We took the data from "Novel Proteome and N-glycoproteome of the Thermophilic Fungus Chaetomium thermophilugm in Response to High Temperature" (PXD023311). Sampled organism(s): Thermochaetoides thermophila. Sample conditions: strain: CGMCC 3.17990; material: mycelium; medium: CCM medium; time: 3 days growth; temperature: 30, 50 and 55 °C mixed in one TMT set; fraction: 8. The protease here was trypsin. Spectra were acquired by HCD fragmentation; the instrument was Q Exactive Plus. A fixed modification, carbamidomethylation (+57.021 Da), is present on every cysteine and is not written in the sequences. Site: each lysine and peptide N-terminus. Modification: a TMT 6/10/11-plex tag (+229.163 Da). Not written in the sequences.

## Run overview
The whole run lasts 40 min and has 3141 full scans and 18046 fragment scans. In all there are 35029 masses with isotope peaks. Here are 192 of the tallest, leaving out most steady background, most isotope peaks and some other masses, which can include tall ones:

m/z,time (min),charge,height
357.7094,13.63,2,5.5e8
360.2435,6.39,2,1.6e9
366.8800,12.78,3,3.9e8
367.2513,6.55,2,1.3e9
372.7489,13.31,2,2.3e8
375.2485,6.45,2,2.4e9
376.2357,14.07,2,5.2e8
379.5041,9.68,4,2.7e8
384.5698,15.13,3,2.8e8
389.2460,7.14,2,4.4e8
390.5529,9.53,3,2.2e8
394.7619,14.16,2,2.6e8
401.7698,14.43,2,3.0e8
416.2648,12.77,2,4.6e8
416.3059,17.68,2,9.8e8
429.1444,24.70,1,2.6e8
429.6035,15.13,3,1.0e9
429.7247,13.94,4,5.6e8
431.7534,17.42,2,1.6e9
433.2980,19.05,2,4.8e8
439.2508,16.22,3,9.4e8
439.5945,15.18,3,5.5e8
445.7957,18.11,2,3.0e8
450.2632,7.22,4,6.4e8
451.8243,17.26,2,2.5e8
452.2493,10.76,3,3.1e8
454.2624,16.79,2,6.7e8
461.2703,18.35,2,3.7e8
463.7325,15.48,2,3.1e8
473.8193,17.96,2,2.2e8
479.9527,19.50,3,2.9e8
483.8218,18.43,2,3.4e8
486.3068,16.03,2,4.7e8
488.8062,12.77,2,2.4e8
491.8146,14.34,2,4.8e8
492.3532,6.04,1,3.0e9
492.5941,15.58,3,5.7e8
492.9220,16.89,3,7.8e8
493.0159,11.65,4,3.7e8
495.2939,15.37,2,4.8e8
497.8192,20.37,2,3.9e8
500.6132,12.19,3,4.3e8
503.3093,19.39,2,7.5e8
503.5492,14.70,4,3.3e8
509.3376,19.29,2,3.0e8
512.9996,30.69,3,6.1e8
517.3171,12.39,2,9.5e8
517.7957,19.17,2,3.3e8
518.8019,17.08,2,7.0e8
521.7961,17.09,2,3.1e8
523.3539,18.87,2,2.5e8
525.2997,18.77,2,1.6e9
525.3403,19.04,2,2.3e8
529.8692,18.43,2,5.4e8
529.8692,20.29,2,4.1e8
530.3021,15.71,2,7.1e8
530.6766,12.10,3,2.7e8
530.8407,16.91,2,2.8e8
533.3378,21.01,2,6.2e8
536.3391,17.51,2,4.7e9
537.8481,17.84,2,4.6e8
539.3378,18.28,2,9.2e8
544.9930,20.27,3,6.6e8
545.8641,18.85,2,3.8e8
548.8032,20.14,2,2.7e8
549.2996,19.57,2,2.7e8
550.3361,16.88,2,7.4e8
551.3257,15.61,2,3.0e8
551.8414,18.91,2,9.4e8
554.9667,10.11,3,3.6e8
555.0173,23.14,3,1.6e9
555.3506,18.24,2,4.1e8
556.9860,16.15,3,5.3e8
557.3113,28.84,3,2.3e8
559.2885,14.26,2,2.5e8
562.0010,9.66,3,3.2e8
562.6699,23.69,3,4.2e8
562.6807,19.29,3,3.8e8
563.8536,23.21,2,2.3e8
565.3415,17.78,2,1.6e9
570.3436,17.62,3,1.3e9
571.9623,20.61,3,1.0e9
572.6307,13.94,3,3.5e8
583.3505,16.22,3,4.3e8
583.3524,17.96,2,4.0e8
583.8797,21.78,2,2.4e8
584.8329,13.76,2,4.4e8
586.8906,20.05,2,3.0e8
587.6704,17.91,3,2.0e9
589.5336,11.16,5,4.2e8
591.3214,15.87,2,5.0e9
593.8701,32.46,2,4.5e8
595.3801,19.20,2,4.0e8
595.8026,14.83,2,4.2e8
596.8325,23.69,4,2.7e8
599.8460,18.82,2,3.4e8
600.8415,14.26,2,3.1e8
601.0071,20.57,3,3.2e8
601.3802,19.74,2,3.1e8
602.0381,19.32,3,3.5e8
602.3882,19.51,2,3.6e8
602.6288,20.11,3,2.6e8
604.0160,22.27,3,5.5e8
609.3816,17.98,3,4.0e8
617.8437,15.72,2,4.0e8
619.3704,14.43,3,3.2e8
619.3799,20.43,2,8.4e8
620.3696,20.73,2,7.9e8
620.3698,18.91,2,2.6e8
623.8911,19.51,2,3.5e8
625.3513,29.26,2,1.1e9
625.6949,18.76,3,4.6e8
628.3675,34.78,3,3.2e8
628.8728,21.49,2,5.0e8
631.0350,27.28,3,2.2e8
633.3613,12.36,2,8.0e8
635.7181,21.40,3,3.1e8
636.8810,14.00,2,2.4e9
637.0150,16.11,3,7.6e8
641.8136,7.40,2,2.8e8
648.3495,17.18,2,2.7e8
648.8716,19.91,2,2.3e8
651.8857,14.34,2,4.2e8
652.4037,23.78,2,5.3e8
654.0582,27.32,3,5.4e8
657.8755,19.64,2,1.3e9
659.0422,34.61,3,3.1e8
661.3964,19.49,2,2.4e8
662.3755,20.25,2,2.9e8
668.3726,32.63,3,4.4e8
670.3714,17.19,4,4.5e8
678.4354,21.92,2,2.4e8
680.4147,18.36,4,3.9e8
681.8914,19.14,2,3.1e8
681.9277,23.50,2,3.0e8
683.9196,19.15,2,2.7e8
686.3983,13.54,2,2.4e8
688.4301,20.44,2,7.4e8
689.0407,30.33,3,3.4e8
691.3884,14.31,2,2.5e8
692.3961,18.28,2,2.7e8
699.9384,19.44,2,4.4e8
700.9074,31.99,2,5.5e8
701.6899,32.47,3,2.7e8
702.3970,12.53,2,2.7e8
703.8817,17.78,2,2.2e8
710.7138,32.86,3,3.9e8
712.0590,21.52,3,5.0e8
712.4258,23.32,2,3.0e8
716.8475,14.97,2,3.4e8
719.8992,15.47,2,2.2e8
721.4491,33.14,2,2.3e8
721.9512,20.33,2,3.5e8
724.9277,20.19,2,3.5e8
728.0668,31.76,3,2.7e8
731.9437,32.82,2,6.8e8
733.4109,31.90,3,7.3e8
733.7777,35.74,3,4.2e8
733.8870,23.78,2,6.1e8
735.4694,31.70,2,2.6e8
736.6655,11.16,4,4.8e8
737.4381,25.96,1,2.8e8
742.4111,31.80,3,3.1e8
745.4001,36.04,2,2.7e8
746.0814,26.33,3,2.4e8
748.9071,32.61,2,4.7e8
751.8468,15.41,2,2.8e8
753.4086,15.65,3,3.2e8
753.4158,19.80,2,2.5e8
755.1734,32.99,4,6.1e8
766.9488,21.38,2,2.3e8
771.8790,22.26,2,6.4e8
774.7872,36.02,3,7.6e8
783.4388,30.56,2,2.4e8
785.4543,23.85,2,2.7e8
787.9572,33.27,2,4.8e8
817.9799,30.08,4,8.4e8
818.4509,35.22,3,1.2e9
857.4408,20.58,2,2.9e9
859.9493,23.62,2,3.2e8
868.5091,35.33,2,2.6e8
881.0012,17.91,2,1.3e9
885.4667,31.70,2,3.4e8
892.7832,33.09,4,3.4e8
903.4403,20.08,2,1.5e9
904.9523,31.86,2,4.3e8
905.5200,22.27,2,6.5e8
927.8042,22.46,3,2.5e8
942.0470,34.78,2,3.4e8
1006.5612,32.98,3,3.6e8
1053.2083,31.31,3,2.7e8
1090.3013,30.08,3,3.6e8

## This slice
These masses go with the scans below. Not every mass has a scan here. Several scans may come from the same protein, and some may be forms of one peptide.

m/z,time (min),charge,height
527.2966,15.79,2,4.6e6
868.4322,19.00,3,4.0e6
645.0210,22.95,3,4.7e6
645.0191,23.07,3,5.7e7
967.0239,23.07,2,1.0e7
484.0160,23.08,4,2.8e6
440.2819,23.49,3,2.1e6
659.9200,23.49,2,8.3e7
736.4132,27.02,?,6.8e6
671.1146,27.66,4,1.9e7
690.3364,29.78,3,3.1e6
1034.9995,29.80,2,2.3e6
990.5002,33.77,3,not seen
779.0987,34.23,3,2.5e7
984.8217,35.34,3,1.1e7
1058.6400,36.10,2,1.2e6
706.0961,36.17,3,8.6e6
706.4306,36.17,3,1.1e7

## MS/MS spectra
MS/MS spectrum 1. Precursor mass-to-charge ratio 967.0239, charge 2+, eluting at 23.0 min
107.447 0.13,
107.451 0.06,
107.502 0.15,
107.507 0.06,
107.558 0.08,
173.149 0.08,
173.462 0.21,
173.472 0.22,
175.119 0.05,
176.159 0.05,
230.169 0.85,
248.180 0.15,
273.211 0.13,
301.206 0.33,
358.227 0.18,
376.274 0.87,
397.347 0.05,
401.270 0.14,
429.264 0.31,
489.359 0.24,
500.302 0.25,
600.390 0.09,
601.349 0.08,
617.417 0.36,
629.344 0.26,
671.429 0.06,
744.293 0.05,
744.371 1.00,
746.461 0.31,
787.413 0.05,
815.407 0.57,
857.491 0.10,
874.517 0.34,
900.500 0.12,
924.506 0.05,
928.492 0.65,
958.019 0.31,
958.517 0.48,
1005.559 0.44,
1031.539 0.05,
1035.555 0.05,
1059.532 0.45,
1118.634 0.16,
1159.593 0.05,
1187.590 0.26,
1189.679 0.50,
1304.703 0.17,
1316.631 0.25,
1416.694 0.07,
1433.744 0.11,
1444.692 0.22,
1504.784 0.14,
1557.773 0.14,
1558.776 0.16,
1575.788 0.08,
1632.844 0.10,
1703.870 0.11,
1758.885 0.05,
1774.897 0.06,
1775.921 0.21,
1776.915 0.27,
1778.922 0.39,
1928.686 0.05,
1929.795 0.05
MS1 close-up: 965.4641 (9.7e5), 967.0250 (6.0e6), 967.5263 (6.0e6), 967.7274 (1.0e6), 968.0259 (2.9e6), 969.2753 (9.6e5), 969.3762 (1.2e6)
Identified fragments: 376.274 (y1), 489.359 (y2), 617.417 (y3), 746.461 (y4), 874.517 (y5), 1005.559 (y6), 1118.634 (y7), 1189.679 (y8), 1304.703 (y9), 1433.744 (y10), 1504.784 (y11), 1632.844 (y13), 301.206 (b1), 358.227 (b2), 429.264 (b3), 500.302 (b4), 629.344 (b5), 744.371 (b6), 815.407 (b7), 928.492 (b8), 1059.532 (b9), 1187.590 (b10), 1316.631 (b11), 1444.692 (b12), 1557.773 (b13), 600.390 (y3-NH3), 857.491 (y5-NH3), 273.211 (a1), 401.270 (a3), 601.349 (a5), 787.413 (a7), 900.500 (a8), 1031.539 (a9), 1159.593 (a10), 1416.694 (a12), 958.019 (prec-H2O++), 958.517 (prec-NH3++), 230.169 (whole tag), 1558.776 (b13 isotope)
Putative peptide: AGAAEDALMQEQIK
Confidence: confident
Not ruled out: none close
Protein: Isocitrate lyase (CTHT_0010800, G0S0P9, Chaetomium thermophilum)

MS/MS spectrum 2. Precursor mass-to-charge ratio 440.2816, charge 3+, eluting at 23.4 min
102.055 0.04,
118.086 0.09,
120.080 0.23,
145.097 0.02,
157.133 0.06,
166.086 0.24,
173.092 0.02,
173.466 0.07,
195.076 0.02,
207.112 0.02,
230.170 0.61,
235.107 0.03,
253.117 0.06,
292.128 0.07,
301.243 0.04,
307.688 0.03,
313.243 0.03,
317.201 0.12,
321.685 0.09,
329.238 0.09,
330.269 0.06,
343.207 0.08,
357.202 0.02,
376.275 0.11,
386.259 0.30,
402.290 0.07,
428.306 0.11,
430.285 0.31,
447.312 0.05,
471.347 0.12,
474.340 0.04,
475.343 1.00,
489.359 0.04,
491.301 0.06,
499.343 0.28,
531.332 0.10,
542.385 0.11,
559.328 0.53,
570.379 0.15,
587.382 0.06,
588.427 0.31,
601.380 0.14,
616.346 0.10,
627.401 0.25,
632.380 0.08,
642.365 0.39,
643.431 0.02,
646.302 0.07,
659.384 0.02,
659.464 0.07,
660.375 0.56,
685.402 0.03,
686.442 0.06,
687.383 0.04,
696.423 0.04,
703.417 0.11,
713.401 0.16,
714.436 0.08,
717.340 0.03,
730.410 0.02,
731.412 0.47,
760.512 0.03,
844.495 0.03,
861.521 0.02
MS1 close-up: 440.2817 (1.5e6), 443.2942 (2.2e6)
Identified fragments: 118.086 (y1), 475.343 (y2), 588.427 (y3), 659.464 (y4), 760.512 (y5), 317.201 (b1), 430.285 (b2), 559.328 (b3), 660.375 (b4), 731.412 (b5), 844.495 (b6), 601.380 (b7++), 642.365 (b4-H2O), 713.401 (b5-H2O), 402.290 (a2), 531.332 (a3), 632.380 (a4), 703.417 (a5), 145.097 (internal TA-CO), 173.092 (internal TA), 471.347 (internal IK), 542.385 (internal AIK), 643.431 (internal TAIK), 102.055 (imm(E)), 230.170 (whole tag)
Putative peptide: SLETAIKV
Confidence: confident
Not ruled out: none close
Protein: 60S ribosomal protein L8 (CTHT_0042550, G0SAJ9, Chaetomium thermophilum)

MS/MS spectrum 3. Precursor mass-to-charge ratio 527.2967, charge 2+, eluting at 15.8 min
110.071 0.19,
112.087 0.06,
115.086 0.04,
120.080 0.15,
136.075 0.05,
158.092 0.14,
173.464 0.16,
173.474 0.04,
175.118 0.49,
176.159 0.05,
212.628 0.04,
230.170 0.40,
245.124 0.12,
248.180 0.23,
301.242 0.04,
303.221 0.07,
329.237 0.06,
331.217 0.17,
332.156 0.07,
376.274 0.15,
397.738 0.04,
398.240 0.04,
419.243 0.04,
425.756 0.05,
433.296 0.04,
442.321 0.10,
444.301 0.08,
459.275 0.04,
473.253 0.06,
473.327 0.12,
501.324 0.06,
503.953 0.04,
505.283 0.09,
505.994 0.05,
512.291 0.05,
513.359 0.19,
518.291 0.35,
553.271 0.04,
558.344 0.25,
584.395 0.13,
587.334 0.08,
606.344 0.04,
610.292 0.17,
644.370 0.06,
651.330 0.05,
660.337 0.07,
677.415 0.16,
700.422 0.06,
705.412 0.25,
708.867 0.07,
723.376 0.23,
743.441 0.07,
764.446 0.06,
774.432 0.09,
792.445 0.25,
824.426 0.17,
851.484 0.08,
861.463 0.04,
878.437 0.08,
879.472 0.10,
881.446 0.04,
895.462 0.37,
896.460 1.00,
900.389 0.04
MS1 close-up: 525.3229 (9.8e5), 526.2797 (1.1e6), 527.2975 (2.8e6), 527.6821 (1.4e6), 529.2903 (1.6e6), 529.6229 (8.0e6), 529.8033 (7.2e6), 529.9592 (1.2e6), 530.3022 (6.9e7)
Identified fragments: 175.118 (y1), 553.271 (y5), 610.292 (y6), 723.376 (y7), 331.217 (b1), 444.301 (b2), 501.324 (b3), 558.344 (b4), 705.412 (b5), 792.445 (b6), 879.472 (b7), 158.092 (y1-NH3), 245.124 (y2-NH3), 332.156 (y3-NH3), 774.432 (b6-H2O), 861.463 (b7-H2O), 303.221 (a1), 473.327 (a3), 677.415 (a5), 764.446 (a6), 851.484 (a7), 518.291 (prec-H2O++), 112.087 (imm(R-NH3)), 120.080 (imm(F)), 230.170 (whole tag)
Putative peptide: TLGGFSSR
Confidence: confident
Not ruled out: none close
Protein: Basic proline-rich protein (CTHT_0056770, G0SCC9, Chaetomium thermophilum)
Probably co-isolated: TQQLHVAVEAVR [z=3] - 459.275 (b2), 587.334 (b3), 644.370 (y6), 700.422 (b4), 743.441 (y7)

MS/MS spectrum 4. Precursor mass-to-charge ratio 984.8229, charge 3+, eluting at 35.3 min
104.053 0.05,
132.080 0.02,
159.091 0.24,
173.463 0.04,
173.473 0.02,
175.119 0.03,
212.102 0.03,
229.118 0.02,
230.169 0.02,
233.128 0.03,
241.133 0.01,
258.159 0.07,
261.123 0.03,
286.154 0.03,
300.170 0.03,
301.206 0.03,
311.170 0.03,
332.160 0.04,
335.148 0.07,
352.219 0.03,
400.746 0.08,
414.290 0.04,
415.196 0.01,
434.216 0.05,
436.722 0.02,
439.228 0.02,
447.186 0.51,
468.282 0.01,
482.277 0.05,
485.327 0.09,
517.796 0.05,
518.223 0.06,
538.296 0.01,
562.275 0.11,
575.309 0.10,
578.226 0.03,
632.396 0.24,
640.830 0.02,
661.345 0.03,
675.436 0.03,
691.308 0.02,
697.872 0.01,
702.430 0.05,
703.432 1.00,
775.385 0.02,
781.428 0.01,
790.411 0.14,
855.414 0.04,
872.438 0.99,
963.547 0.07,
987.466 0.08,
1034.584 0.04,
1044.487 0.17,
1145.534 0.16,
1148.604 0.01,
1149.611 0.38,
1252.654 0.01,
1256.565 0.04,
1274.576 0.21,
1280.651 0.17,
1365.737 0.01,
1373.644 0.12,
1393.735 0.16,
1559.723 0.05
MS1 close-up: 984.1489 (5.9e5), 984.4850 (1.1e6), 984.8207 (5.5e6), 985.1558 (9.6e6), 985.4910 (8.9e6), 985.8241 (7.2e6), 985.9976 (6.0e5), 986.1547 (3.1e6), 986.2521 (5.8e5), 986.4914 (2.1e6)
Identified fragments: 175.119 (y1), 335.148 (y2), 434.216 (y3), 562.275 (y4), 661.345 (y5), 775.385 (y6), 872.438 (y7), 436.722 (y7++), 987.466 (y8), 1044.487 (y9), 1145.534 (y10), 1274.576 (y11), 1373.644 (y12), 1559.723 (y13), 301.206 (b1), 414.290 (b2), 485.327 (b3), 632.396 (b4), 703.432 (b5), 963.547 (b7), 1034.584 (b8), 1149.611 (b9), 1280.651 (b10), 1393.735 (b11), 855.414 (y7-NH3), 1256.565 (y11-H2O), 675.436 (a5), 1252.654 (a10), 1365.737 (a11), 212.102 (internal PN), 229.118 (internal VE), 233.128 (internal PY-CO), 258.159 (internal WV-CO), 261.123 (internal PY), 286.154 (internal WV), 300.170 (internal LW), 311.170 (internal PNV), 332.160 (internal APY), 415.196 (internal WVE), 439.228 (internal PNVQ), 447.186 (internal PYAD), 538.296 (internal PNVQV), 578.226 (internal PYADM), 691.308 (internal PYADML), 104.053 (imm(M)), 159.091 (imm(W)), 230.169 (whole tag)
Putative peptide: ALAFAPYADMLWVETGDPNVQVCR
Confidence: confident
Not ruled out: none close
Protein: Isocitrate lyase (CTHT_0010800, G0S0P9, Chaetomium thermophilum)

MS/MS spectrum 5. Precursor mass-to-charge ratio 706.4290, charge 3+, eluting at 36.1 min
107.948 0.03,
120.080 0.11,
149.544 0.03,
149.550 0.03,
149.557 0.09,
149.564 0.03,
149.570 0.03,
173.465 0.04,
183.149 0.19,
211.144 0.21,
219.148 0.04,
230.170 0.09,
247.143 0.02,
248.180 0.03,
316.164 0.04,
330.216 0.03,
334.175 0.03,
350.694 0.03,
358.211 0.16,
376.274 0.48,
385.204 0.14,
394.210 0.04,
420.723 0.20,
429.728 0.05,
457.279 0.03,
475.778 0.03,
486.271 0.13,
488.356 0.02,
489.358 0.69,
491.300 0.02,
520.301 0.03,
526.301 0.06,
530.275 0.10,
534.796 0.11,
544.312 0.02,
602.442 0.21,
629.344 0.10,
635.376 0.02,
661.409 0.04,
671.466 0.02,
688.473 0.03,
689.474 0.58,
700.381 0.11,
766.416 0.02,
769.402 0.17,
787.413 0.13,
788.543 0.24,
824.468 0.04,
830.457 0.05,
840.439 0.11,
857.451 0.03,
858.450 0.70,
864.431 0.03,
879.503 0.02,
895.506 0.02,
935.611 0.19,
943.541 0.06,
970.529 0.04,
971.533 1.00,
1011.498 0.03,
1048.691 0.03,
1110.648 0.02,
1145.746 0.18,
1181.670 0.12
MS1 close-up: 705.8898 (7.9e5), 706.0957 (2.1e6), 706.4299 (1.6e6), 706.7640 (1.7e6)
Identified fragments: 376.274 (y1), 489.358 (y2), 602.442 (y3), 689.474 (y4), 788.543 (y5), 935.611 (y6), 1048.691 (y7), 1145.746 (y8), 530.275 (b3), 629.344 (b4), 700.381 (b5), 787.413 (b6), 858.450 (b7), 971.533 (b8), 1181.670 (b10), 671.466 (y4-H2O), 769.402 (b6-H2O), 840.439 (b7-H2O), 830.457 (a7), 943.541 (a8), 183.149 (internal LP-CO), 211.144 (internal LP), 219.148 (internal FV-CO), 247.143 (internal FV), 316.164 (internal FVS-H2O), 334.175 (internal FVS), 358.211 (internal PIF), 457.279 (internal PIFV), 544.312 (internal PIFVS), 120.080 (imm(F)), 230.170 (whole tag)
Putative peptide: QGDVASALPIFVSILK selected as M+1
Confidence: confident
Not ruled out: none close
Protein: Uncharacterized protein (CTHT_0014760, G0S1T6, Chaetomium thermophilum)

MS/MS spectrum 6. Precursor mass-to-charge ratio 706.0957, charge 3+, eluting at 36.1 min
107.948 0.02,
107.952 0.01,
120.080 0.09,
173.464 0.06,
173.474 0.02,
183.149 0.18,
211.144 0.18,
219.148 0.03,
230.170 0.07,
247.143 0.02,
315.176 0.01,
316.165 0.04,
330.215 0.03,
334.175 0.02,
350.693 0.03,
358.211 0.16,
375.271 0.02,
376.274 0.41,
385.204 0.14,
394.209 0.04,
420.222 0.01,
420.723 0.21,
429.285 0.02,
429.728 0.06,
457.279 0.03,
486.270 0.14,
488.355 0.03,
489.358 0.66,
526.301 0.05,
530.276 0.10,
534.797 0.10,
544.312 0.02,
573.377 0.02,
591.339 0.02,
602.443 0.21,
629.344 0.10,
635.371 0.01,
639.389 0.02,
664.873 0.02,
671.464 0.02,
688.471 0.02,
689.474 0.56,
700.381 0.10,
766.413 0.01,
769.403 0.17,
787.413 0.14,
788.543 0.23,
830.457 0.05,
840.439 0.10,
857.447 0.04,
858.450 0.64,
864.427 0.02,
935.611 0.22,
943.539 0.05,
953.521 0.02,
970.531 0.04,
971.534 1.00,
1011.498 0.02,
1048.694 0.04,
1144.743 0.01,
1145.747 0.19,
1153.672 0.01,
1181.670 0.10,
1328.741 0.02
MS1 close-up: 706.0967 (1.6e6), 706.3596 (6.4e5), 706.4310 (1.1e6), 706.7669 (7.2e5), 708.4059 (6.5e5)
Identified fragments: 376.274 (y1), 489.358 (y2), 602.443 (y3), 689.474 (y4), 788.543 (y5), 935.611 (y6), 1048.694 (y7), 1145.747 (y8), 573.377 (y8++), 530.276 (b3), 629.344 (b4), 700.381 (b5), 787.413 (b6), 858.450 (b7), 971.534 (b8), 1181.670 (b10), 1328.741 (b11), 671.464 (y4-H2O), 769.403 (b6-H2O), 840.439 (b7-H2O), 953.521 (b8-H2O), 830.457 (a7), 943.539 (a8), 1153.672 (a10), 183.149 (internal LP-CO), 211.144 (internal LP), 219.148 (internal FV-CO), 247.143 (internal FV), 316.165 (internal FVS-H2O), 334.175 (internal FVS), 358.211 (internal PIF), 457.279 (internal PIFV), 544.312 (internal PIFVS), 120.080 (imm(F)), 230.170 (whole tag)
Putative peptide: QGDVASALPIFVSILK
Confidence: confident
Not ruled out: none close
Protein: Uncharacterized protein (CTHT_0014760, G0S1T6, Chaetomium thermophilum)

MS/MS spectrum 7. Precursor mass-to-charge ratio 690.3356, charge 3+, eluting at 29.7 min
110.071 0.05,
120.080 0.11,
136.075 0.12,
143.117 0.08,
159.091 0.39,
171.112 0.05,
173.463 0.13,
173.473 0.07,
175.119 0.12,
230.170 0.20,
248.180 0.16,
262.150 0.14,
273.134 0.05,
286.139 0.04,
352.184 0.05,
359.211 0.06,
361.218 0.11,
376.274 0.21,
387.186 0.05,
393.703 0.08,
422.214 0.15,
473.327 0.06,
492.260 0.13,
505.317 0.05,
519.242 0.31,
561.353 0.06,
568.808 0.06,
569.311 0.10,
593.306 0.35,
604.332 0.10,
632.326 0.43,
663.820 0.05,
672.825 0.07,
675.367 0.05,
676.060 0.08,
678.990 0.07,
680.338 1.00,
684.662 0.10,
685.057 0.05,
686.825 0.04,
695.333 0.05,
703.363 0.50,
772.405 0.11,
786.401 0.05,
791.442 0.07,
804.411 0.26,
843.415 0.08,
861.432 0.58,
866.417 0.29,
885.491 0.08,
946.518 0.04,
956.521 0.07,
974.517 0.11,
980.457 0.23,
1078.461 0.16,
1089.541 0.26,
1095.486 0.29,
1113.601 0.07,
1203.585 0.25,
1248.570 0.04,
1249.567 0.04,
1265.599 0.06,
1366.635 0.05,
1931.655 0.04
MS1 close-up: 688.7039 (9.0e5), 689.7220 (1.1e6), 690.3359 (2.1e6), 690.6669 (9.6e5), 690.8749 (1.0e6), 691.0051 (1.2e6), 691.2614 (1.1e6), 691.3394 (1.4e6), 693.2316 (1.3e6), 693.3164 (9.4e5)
Identified fragments: 175.119 (y1), 262.150 (y2), 361.218 (y3), 492.260 (y4), 593.306 (y5), 680.338 (y6), 866.417 (y7), 980.457 (y8), 1095.486 (y9), 1265.599 (y11), 1366.635 (y12), 359.211 (b1), 519.242 (b2), 632.326 (b3), 703.363 (b4), 804.411 (b5), 861.432 (b6), 974.517 (b7), 1089.541 (b8), 1203.585 (b9), 1078.461 (y9-NH3), 1248.570 (y11-NH3), 786.401 (b5-H2O), 843.415 (b6-H2O), 604.332 (a3), 675.367 (a4), 946.518 (a7), 684.662 (prec-NH3+++), 143.117 (internal GL-CO), 171.112 (internal GL), 286.139 (internal GLD), 387.186 (internal TGLD), 159.091 (imm(W)), 230.170 (whole tag), 1249.567 (y11-NH3 isotope)
Putative peptide: ECLATGLDNWSTMVSR
Confidence: confident
Not ruled out: none close
Protein: Uncharacterized protein (CTHT_0014760, G0S1T6, Chaetomium thermophilum)

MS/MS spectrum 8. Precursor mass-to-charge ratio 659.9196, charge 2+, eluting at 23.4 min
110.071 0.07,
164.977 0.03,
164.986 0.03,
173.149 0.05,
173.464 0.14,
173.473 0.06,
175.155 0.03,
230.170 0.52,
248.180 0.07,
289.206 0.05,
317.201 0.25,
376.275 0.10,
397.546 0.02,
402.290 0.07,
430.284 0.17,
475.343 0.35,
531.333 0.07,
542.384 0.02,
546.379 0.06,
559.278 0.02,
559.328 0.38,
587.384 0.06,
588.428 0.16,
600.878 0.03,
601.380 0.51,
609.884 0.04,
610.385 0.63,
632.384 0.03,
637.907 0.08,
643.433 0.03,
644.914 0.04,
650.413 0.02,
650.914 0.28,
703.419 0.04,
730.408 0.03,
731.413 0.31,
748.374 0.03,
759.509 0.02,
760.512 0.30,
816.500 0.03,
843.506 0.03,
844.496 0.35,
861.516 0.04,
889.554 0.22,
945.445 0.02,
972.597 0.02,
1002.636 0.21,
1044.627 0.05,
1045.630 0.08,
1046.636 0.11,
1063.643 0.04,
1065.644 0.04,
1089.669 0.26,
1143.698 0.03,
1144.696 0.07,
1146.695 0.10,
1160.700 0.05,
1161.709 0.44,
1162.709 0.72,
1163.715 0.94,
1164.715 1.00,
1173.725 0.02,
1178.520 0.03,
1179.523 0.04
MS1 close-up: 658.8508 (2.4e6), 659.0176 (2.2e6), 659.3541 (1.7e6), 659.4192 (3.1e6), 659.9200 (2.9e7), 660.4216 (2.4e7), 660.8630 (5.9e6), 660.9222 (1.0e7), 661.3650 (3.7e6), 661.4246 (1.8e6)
The same neutral mass as scan 2, in a different charge state and at about the same time. The peaks in common include that scan's b2, b3, b5, b6, b7++, y2, y3 and y5.
Identified fragments: 475.343 (y2), 588.428 (y3), 760.512 (y5), 889.554 (y6), 1002.636 (y7), 317.201 (b1), 430.284 (b2), 559.328 (b3), 731.413 (b5), 844.496 (b6), 601.380 (b7++), 289.206 (a1), 402.290 (a2), 531.333 (a3), 703.419 (a5), 816.500 (a6), 650.914 (prec-H2O++), 542.384 (internal AIK), 643.433 (internal TAIK), 230.170 (whole tag)
Putative peptide: SLETAIKV
Confidence: confident
Not ruled out: none close
Protein: 60S ribosomal protein L8 (CTHT_0042550, G0SAJ9, Chaetomium thermophilum)

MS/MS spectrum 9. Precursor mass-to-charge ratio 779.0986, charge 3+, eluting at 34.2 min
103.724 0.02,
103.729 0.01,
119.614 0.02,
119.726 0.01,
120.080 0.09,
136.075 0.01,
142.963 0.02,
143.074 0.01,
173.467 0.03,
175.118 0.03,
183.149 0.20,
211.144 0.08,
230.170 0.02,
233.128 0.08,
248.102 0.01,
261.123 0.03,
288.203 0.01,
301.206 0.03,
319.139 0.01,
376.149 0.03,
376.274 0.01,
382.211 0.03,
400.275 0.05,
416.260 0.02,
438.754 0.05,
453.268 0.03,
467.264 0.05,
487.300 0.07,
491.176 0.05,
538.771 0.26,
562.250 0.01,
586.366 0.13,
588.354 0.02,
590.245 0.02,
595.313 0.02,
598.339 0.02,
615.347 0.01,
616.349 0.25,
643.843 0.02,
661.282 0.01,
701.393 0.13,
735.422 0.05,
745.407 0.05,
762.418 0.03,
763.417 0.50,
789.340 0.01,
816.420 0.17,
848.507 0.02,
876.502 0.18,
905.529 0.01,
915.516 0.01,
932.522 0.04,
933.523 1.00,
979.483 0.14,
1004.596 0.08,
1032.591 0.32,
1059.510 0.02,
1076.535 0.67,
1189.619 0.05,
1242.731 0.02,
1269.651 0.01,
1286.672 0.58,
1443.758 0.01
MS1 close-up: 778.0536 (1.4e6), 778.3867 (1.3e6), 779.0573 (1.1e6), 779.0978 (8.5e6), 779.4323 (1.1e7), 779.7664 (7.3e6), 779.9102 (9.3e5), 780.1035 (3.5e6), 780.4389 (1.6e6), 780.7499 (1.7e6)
Identified fragments: no assignments
Putative peptide: no peptide assigned

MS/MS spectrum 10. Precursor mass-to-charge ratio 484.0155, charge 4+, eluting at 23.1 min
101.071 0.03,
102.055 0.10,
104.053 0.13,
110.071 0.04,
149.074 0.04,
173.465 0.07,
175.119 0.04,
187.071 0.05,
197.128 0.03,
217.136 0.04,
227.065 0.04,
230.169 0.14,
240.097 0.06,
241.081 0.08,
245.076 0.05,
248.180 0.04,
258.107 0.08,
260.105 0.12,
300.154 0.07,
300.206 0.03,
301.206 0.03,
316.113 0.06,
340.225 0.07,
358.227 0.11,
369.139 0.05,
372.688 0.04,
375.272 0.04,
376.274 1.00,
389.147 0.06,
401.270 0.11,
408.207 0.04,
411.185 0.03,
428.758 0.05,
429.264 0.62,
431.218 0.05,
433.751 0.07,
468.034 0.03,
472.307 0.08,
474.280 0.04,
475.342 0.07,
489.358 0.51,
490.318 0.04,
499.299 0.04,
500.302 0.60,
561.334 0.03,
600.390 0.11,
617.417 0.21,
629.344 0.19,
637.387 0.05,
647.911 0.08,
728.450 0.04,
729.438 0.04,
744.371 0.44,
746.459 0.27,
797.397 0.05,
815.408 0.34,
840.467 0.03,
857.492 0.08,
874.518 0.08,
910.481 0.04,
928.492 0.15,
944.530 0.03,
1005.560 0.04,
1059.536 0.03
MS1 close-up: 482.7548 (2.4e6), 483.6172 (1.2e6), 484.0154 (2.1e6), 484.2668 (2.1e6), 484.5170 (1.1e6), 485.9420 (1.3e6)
Same neutral mass as scan 1, at another charge and at about the same time. Recurring here: that scan's b8, b9, y1, y2, y3, y4, y5 and y6.
Identified fragments: 376.274 (y1), 489.358 (y2), 617.417 (y3), 746.459 (y4), 874.518 (y5), 1005.560 (y6), 301.206 (b1), 358.227 (b2), 429.264 (b3), 500.302 (b4), 629.344 (b5), 744.371 (b6), 815.408 (b7), 928.492 (b8), 1059.536 (b9), 600.390 (y3-NH3), 728.450 (y4-H2O), 729.438 (y4-NH3), 857.492 (y5-NH3), 428.758 (y5-H2O++), 797.397 (b7-H2O), 910.481 (b8-H2O), 401.270 (a3), 472.307 (a4), 187.071 (internal DA), 227.065 (internal ED-H2O), 240.097 (internal QE-H2O), 245.076 (internal ED), 258.107 (internal QE), 260.105 (internal MQ), 300.154 (internal DAL), 316.113 (internal AED), 389.147 (internal MQE), 101.071 (imm(Q)), 102.055 (imm(E)), 104.053 (imm(M)), 230.169 (whole tag)
Putative peptide: AGAAEDALMQEQIK
Confidence: confident
Not ruled out: none close
Protein: Isocitrate lyase (CTHT_0010800, G0S0P9, Chaetomium thermophilum)

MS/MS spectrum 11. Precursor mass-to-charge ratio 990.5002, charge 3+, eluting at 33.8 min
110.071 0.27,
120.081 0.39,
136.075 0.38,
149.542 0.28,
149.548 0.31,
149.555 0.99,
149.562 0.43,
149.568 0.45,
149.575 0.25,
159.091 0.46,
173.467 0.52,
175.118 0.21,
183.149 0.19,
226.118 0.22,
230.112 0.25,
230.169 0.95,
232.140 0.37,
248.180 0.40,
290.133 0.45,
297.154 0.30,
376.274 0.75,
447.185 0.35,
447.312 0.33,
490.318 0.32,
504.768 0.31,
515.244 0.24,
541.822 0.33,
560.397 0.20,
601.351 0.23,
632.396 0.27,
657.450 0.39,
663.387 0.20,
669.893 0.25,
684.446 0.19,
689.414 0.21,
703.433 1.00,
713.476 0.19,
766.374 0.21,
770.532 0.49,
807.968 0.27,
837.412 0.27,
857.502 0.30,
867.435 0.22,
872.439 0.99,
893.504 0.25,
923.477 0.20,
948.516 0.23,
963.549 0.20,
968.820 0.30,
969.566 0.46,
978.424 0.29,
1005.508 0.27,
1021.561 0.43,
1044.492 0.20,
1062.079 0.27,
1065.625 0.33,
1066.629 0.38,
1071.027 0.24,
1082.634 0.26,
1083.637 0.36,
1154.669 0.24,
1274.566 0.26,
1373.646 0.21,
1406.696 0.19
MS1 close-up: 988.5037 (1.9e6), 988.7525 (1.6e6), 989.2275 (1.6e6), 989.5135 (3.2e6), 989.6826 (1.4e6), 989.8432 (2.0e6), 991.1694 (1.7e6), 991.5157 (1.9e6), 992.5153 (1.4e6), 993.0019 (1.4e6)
Identified fragments: 175.118 (y1), 872.439 (y7), 1044.492 (y9), 1373.646 (y12), 632.396 (b4), 703.433 (b5), 963.549 (b7), 968.820 (prec-CH4SO+++), 447.185 (internal PYAD), 120.081 (imm(F)), 136.075 (imm(Y)), 159.091 (imm(W)), 230.169 (whole tag)
Putative peptide: ALAFAPYADM(ox)LWVETGDPNVQVCR selected as M+1
Confidence: leaning
Not ruled out: none close
Protein: Isocitrate lyase (CTHT_0010800, G0S0P9, Chaetomium thermophilum), if the peptide is right

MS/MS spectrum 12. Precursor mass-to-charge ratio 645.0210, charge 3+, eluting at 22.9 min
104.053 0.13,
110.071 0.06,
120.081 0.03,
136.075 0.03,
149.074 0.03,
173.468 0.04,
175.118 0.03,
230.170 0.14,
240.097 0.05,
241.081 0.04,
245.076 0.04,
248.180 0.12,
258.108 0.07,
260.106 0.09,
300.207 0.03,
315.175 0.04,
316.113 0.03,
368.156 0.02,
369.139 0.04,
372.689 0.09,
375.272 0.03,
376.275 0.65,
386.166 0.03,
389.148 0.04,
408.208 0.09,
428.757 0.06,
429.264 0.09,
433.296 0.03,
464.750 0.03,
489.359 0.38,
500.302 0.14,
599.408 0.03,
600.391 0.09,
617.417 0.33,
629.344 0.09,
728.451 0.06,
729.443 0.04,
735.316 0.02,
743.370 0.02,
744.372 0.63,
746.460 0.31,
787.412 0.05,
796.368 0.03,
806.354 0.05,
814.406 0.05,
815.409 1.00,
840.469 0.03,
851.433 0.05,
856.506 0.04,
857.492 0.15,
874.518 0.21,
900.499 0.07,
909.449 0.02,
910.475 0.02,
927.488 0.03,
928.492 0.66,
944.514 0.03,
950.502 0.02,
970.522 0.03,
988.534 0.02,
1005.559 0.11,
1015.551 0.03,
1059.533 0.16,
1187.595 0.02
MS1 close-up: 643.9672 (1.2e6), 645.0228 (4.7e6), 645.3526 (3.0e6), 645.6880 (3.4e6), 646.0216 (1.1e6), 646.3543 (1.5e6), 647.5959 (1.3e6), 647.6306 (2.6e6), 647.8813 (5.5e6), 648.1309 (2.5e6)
Same neutral mass as scan 1, in a different charge state and at about the same time. Shared peaks include scan 1's b9, b10, y1, y2, y3, y4, y5 and y6.
Identified fragments: 376.275 (y1), 489.359 (y2), 617.417 (y3), 746.460 (y4), 874.518 (y5), 1005.559 (y6), 429.264 (b3), 500.302 (b4), 629.344 (b5), 744.372 (b6), 815.409 (b7), 928.492 (b8), 1059.533 (b9), 1187.595 (b10), 599.408 (y3-H2O), 600.391 (y3-NH3), 728.451 (y4-H2O), 856.506 (y5-H2O), 857.492 (y5-NH3), 428.757 (y5-H2O++), 988.534 (y6-NH3), 910.475 (b8-H2O), 787.412 (a7), 900.499 (a8), 240.097 (internal QE-H2O), 245.076 (internal ED), 258.108 (internal QE), 260.106 (internal MQ), 316.113 (internal AED), 368.156 (internal QEQ-H2O), 386.166 (internal QEQ), 389.148 (internal MQE), 104.053 (imm(M)), 230.170 (whole tag)
Putative peptide: AGAAEDALMQEQIK
Confidence: confident
Not ruled out: none close
Protein: Isocitrate lyase (CTHT_0010800, G0S0P9, Chaetomium thermophilum)
Probably co-isolated: SCEEAIAGDNSGLLLR [z=3] - 175.118 (y1), 735.316 (b4), 806.354 (b5), 944.514 (y9), 1015.551 (y10)

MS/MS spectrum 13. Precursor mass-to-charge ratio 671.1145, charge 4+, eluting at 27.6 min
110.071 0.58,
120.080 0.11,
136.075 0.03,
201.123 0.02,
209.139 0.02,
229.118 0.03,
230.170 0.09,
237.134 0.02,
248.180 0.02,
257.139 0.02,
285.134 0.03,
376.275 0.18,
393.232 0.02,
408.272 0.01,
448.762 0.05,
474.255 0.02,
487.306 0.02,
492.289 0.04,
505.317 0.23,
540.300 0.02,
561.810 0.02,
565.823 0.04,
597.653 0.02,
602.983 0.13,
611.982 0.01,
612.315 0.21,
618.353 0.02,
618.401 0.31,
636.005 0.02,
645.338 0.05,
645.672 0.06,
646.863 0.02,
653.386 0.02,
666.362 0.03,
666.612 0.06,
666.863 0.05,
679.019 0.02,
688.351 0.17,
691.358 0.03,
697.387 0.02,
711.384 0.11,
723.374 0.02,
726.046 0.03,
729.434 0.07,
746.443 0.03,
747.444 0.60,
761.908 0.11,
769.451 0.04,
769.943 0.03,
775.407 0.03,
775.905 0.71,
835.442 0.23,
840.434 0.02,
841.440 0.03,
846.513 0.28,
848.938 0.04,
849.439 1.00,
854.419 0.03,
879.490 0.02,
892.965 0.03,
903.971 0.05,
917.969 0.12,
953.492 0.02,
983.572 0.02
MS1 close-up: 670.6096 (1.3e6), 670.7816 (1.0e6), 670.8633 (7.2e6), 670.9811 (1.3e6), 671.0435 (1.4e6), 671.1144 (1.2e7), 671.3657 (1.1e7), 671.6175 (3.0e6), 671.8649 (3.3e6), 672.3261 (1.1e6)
Identified fragments: no assignments
Putative peptide: unassigned
Part of the spectrum fits: YFLSRPEIGEEFHVELEK [z=4] - 376.275 (y1), 505.317 (y2), 540.300 (b2), 618.401 (y3), 653.386 (b3), 747.444 (y4), 846.513 (y5), 983.572 (y6)

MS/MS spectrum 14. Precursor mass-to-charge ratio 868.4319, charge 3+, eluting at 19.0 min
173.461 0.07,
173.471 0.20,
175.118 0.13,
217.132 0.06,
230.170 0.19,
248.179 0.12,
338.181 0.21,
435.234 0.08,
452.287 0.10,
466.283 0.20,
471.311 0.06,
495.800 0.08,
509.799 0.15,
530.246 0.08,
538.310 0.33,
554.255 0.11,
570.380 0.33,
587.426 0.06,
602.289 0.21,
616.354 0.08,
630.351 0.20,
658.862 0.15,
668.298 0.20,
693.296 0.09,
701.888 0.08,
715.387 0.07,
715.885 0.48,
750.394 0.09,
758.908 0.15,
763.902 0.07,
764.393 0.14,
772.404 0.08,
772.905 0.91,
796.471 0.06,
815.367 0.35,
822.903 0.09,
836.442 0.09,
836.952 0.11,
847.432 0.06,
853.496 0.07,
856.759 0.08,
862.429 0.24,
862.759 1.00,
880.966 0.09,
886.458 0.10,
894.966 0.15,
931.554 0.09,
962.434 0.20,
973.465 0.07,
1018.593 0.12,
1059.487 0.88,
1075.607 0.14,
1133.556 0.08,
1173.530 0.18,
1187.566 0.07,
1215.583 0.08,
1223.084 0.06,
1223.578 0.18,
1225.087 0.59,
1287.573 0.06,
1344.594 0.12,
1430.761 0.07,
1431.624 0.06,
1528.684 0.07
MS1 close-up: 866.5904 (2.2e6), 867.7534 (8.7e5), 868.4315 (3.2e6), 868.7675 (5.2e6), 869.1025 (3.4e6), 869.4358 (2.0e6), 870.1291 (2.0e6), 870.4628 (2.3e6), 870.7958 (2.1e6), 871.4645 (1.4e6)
Identified fragments: 175.118 (y1), 338.181 (y2), 554.255 (y4), 668.298 (y5), 815.367 (y6), 962.434 (y7), 1059.487 (y8), 530.246 (y8++), 1173.530 (y9), 1287.573 (y10), 1344.594 (y11), 1431.624 (y12), 1528.684 (y13), 587.426 (b1), 931.554 (b4), 466.283 (b4++), 1018.593 (b5), 509.799 (b5++), 1075.607 (b6), 538.310 (b6++), 630.351 (b8++), 658.862 (b9++), 1430.761 (b10), 715.885 (b10++), 772.905 (b11++), 894.966 (b13++), 1133.556 (b17++), 763.902 (b11-H2O++), 764.393 (b11-NH3++), 886.458 (b13-NH3++), 862.429 (prec-H2O+++), 862.759 (prec-NH3+++), 230.170 (whole tag)
Putative peptide: KQSESGPSGNNPFFNSEYR
Confidence: confident
Not ruled out: none close
Protein: Protein PAL1 (CTHT_0007960, G0RZX4, Chaetomium thermophilum)

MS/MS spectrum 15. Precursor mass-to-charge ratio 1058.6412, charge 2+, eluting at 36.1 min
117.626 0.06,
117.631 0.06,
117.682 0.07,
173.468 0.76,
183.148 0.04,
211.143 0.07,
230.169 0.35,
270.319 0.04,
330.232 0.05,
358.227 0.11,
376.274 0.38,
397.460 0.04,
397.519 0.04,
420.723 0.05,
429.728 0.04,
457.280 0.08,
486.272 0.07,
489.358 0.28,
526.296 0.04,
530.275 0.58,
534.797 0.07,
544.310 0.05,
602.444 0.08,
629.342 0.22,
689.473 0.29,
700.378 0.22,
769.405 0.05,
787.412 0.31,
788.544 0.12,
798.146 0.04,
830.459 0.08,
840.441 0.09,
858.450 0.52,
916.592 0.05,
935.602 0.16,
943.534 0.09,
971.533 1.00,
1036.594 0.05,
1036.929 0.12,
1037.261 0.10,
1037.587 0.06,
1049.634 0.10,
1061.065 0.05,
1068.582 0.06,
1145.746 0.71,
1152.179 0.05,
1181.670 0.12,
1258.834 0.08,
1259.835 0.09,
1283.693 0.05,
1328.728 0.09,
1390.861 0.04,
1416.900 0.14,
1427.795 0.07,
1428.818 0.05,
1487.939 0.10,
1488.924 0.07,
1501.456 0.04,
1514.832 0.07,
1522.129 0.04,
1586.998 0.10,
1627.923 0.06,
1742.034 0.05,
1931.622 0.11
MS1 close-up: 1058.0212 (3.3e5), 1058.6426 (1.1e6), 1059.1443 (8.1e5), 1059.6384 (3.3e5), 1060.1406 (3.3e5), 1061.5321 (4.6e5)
The same neutral mass as scan 6, in a different charge state and at about the same time. The peaks in common include scan 6's b11, y1, y2, y3, y4, y5, y6 and y8.
Identified fragments: 376.274 (y1), 489.358 (y2), 602.444 (y3), 689.473 (y4), 788.544 (y5), 935.602 (y6), 1145.746 (y8), 1258.834 (y9), 1416.900 (y11), 1487.939 (y12), 1586.998 (y13), 358.227 (b1), 530.275 (b3), 629.342 (b4), 700.378 (b5), 787.412 (b6), 858.450 (b7), 971.533 (b8), 1068.582 (b9), 1181.670 (b10), 1328.728 (b11), 1427.795 (b12), 1514.832 (b13), 1627.923 (b14), 1742.034 (y15-NH3), 769.405 (b6-H2O), 840.441 (b7-H2O), 330.232 (a1), 830.459 (a7), 943.534 (a8), 1049.634 (prec-H2O++), 183.148 (internal LP-CO), 211.143 (internal LP), 457.280 (internal PIFV), 544.310 (internal PIFVS), 230.169 (whole tag), 1259.835 (y9 isotope)
Putative peptide: QGDVASALPIFVSILK
Confidence: confident
Not ruled out: none close
Protein: Uncharacterized protein (CTHT_0014760, G0S1T6, Chaetomium thermophilum)

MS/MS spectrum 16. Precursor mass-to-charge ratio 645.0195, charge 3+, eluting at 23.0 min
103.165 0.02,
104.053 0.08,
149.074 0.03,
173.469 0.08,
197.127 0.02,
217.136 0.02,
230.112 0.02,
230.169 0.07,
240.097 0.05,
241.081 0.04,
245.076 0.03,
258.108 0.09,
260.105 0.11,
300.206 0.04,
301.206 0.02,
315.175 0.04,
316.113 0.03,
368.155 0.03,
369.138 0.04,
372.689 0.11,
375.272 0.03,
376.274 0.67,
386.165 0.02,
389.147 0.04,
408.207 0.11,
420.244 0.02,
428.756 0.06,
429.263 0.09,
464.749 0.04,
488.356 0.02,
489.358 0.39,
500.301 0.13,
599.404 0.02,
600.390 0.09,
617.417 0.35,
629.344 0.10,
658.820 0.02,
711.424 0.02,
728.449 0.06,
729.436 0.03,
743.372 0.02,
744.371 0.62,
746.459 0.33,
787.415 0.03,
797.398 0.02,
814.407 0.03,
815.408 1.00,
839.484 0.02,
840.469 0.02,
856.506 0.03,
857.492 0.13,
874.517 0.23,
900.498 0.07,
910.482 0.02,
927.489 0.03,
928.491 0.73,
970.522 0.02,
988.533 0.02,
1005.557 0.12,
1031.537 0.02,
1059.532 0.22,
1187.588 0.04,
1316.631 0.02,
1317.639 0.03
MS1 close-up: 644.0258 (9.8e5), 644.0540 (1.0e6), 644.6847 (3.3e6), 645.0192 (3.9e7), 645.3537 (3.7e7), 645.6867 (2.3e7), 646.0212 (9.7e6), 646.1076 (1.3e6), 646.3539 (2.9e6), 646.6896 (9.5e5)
The same neutral mass as scan 1, at another charge and at about the same time. Recurring here: scan 1's b10, b11, y1, y2, y3, y4, y5 and y6.
Identified fragments: 376.274 (y1), 489.358 (y2), 617.417 (y3), 746.459 (y4), 874.517 (y5), 1005.557 (y6), 301.206 (b1), 429.263 (b3), 500.301 (b4), 629.344 (b5), 744.371 (b6), 815.408 (b7), 928.491 (b8), 1059.532 (b9), 1187.588 (b10), 1316.631 (b11), 599.404 (y3-H2O), 600.390 (y3-NH3), 728.449 (y4-H2O), 729.436 (y4-NH3), 856.506 (y5-H2O), 857.492 (y5-NH3), 428.756 (y5-H2O++), 988.533 (y6-NH3), 797.398 (b7-H2O), 910.482 (b8-H2O), 787.415 (a7), 900.498 (a8), 1031.537 (a9), 230.112 (internal QE-CO), 240.097 (internal QE-H2O), 245.076 (internal ED), 258.108 (internal QE), 260.105 (internal MQ), 316.113 (internal AED), 368.155 (internal QEQ-H2O), 386.165 (internal QEQ), 389.147 (internal MQE), 104.053 (imm(M)), 230.169 (whole tag), 1317.639 (b11 isotope)
Putative peptide: AGAAEDALMQEQIK
Confidence: confident
Not ruled out: none close
Protein: Isocitrate lyase (CTHT_0010800, G0S0P9, Chaetomium thermophilum)

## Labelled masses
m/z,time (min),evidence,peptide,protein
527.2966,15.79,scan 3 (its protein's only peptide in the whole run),TLGGFSSR,Basic proline-rich protein (G0SCC9) (rests on one peptide)
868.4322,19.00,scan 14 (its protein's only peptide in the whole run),KQSESGPSGNNPFFNSEYR,Protein PAL1 (G0RZX4) (rests on one peptide)
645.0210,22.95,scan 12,AGAAEDALMQEQIK,Isocitrate lyase (G0S0P9)
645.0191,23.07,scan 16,AGAAEDALMQEQIK,Isocitrate lyase (G0S0P9)
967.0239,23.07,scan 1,AGAAEDALMQEQIK,Isocitrate lyase (G0S0P9)
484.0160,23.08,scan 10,AGAAEDALMQEQIK,Isocitrate lyase (G0S0P9)
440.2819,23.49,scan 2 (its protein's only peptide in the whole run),SLETAIKV,60S ribosomal protein L8 (G0SAJ9) (rests on one peptide)
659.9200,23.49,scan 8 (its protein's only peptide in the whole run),SLETAIKV,60S ribosomal protein L8 (G0SAJ9) (rests on one peptide)
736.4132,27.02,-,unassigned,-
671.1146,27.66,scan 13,unassigned,-
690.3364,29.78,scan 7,ECLATGLDNWSTMVSR,Uncharacterized protein (G0S1T6)
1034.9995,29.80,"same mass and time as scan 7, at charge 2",ECLATGLDNWSTMVSR,Uncharacterized protein (G0S1T6)
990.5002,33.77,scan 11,ALAFAPYADM(ox)LWVETGDPNVQVCR selected as M+1 (uncertain),"Isocitrate lyase (G0S0P9), if the peptide is right"
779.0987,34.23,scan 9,unassigned,-
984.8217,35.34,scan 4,ALAFAPYADMLWVETGDPNVQVCR,Isocitrate lyase (G0S0P9)
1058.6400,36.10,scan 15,QGDVASALPIFVSILK,Uncharacterized protein (G0S1T6)
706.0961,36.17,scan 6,QGDVASALPIFVSILK,Uncharacterized protein (G0S1T6)
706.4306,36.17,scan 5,QGDVASALPIFVSILK selected as M+1,Uncharacterized protein (G0S1T6)

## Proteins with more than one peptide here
- Scans 1, 4, 10, 12 and 16: 2 peptides of Isocitrate lyase (CTHT_0010800, G0S0P9, Chaetomium thermophilum). These scans cover residues 29-42 and 410-433 of its 566 residues. Scan 11 may belong here too.
- Scans 5, 6, 7 and 15: 2 peptides of Uncharacterized protein (CTHT_0014760, G0S1T6, Chaetomium thermophilum). These scans cover residues 336-351 and 482-497 of its 583 residues.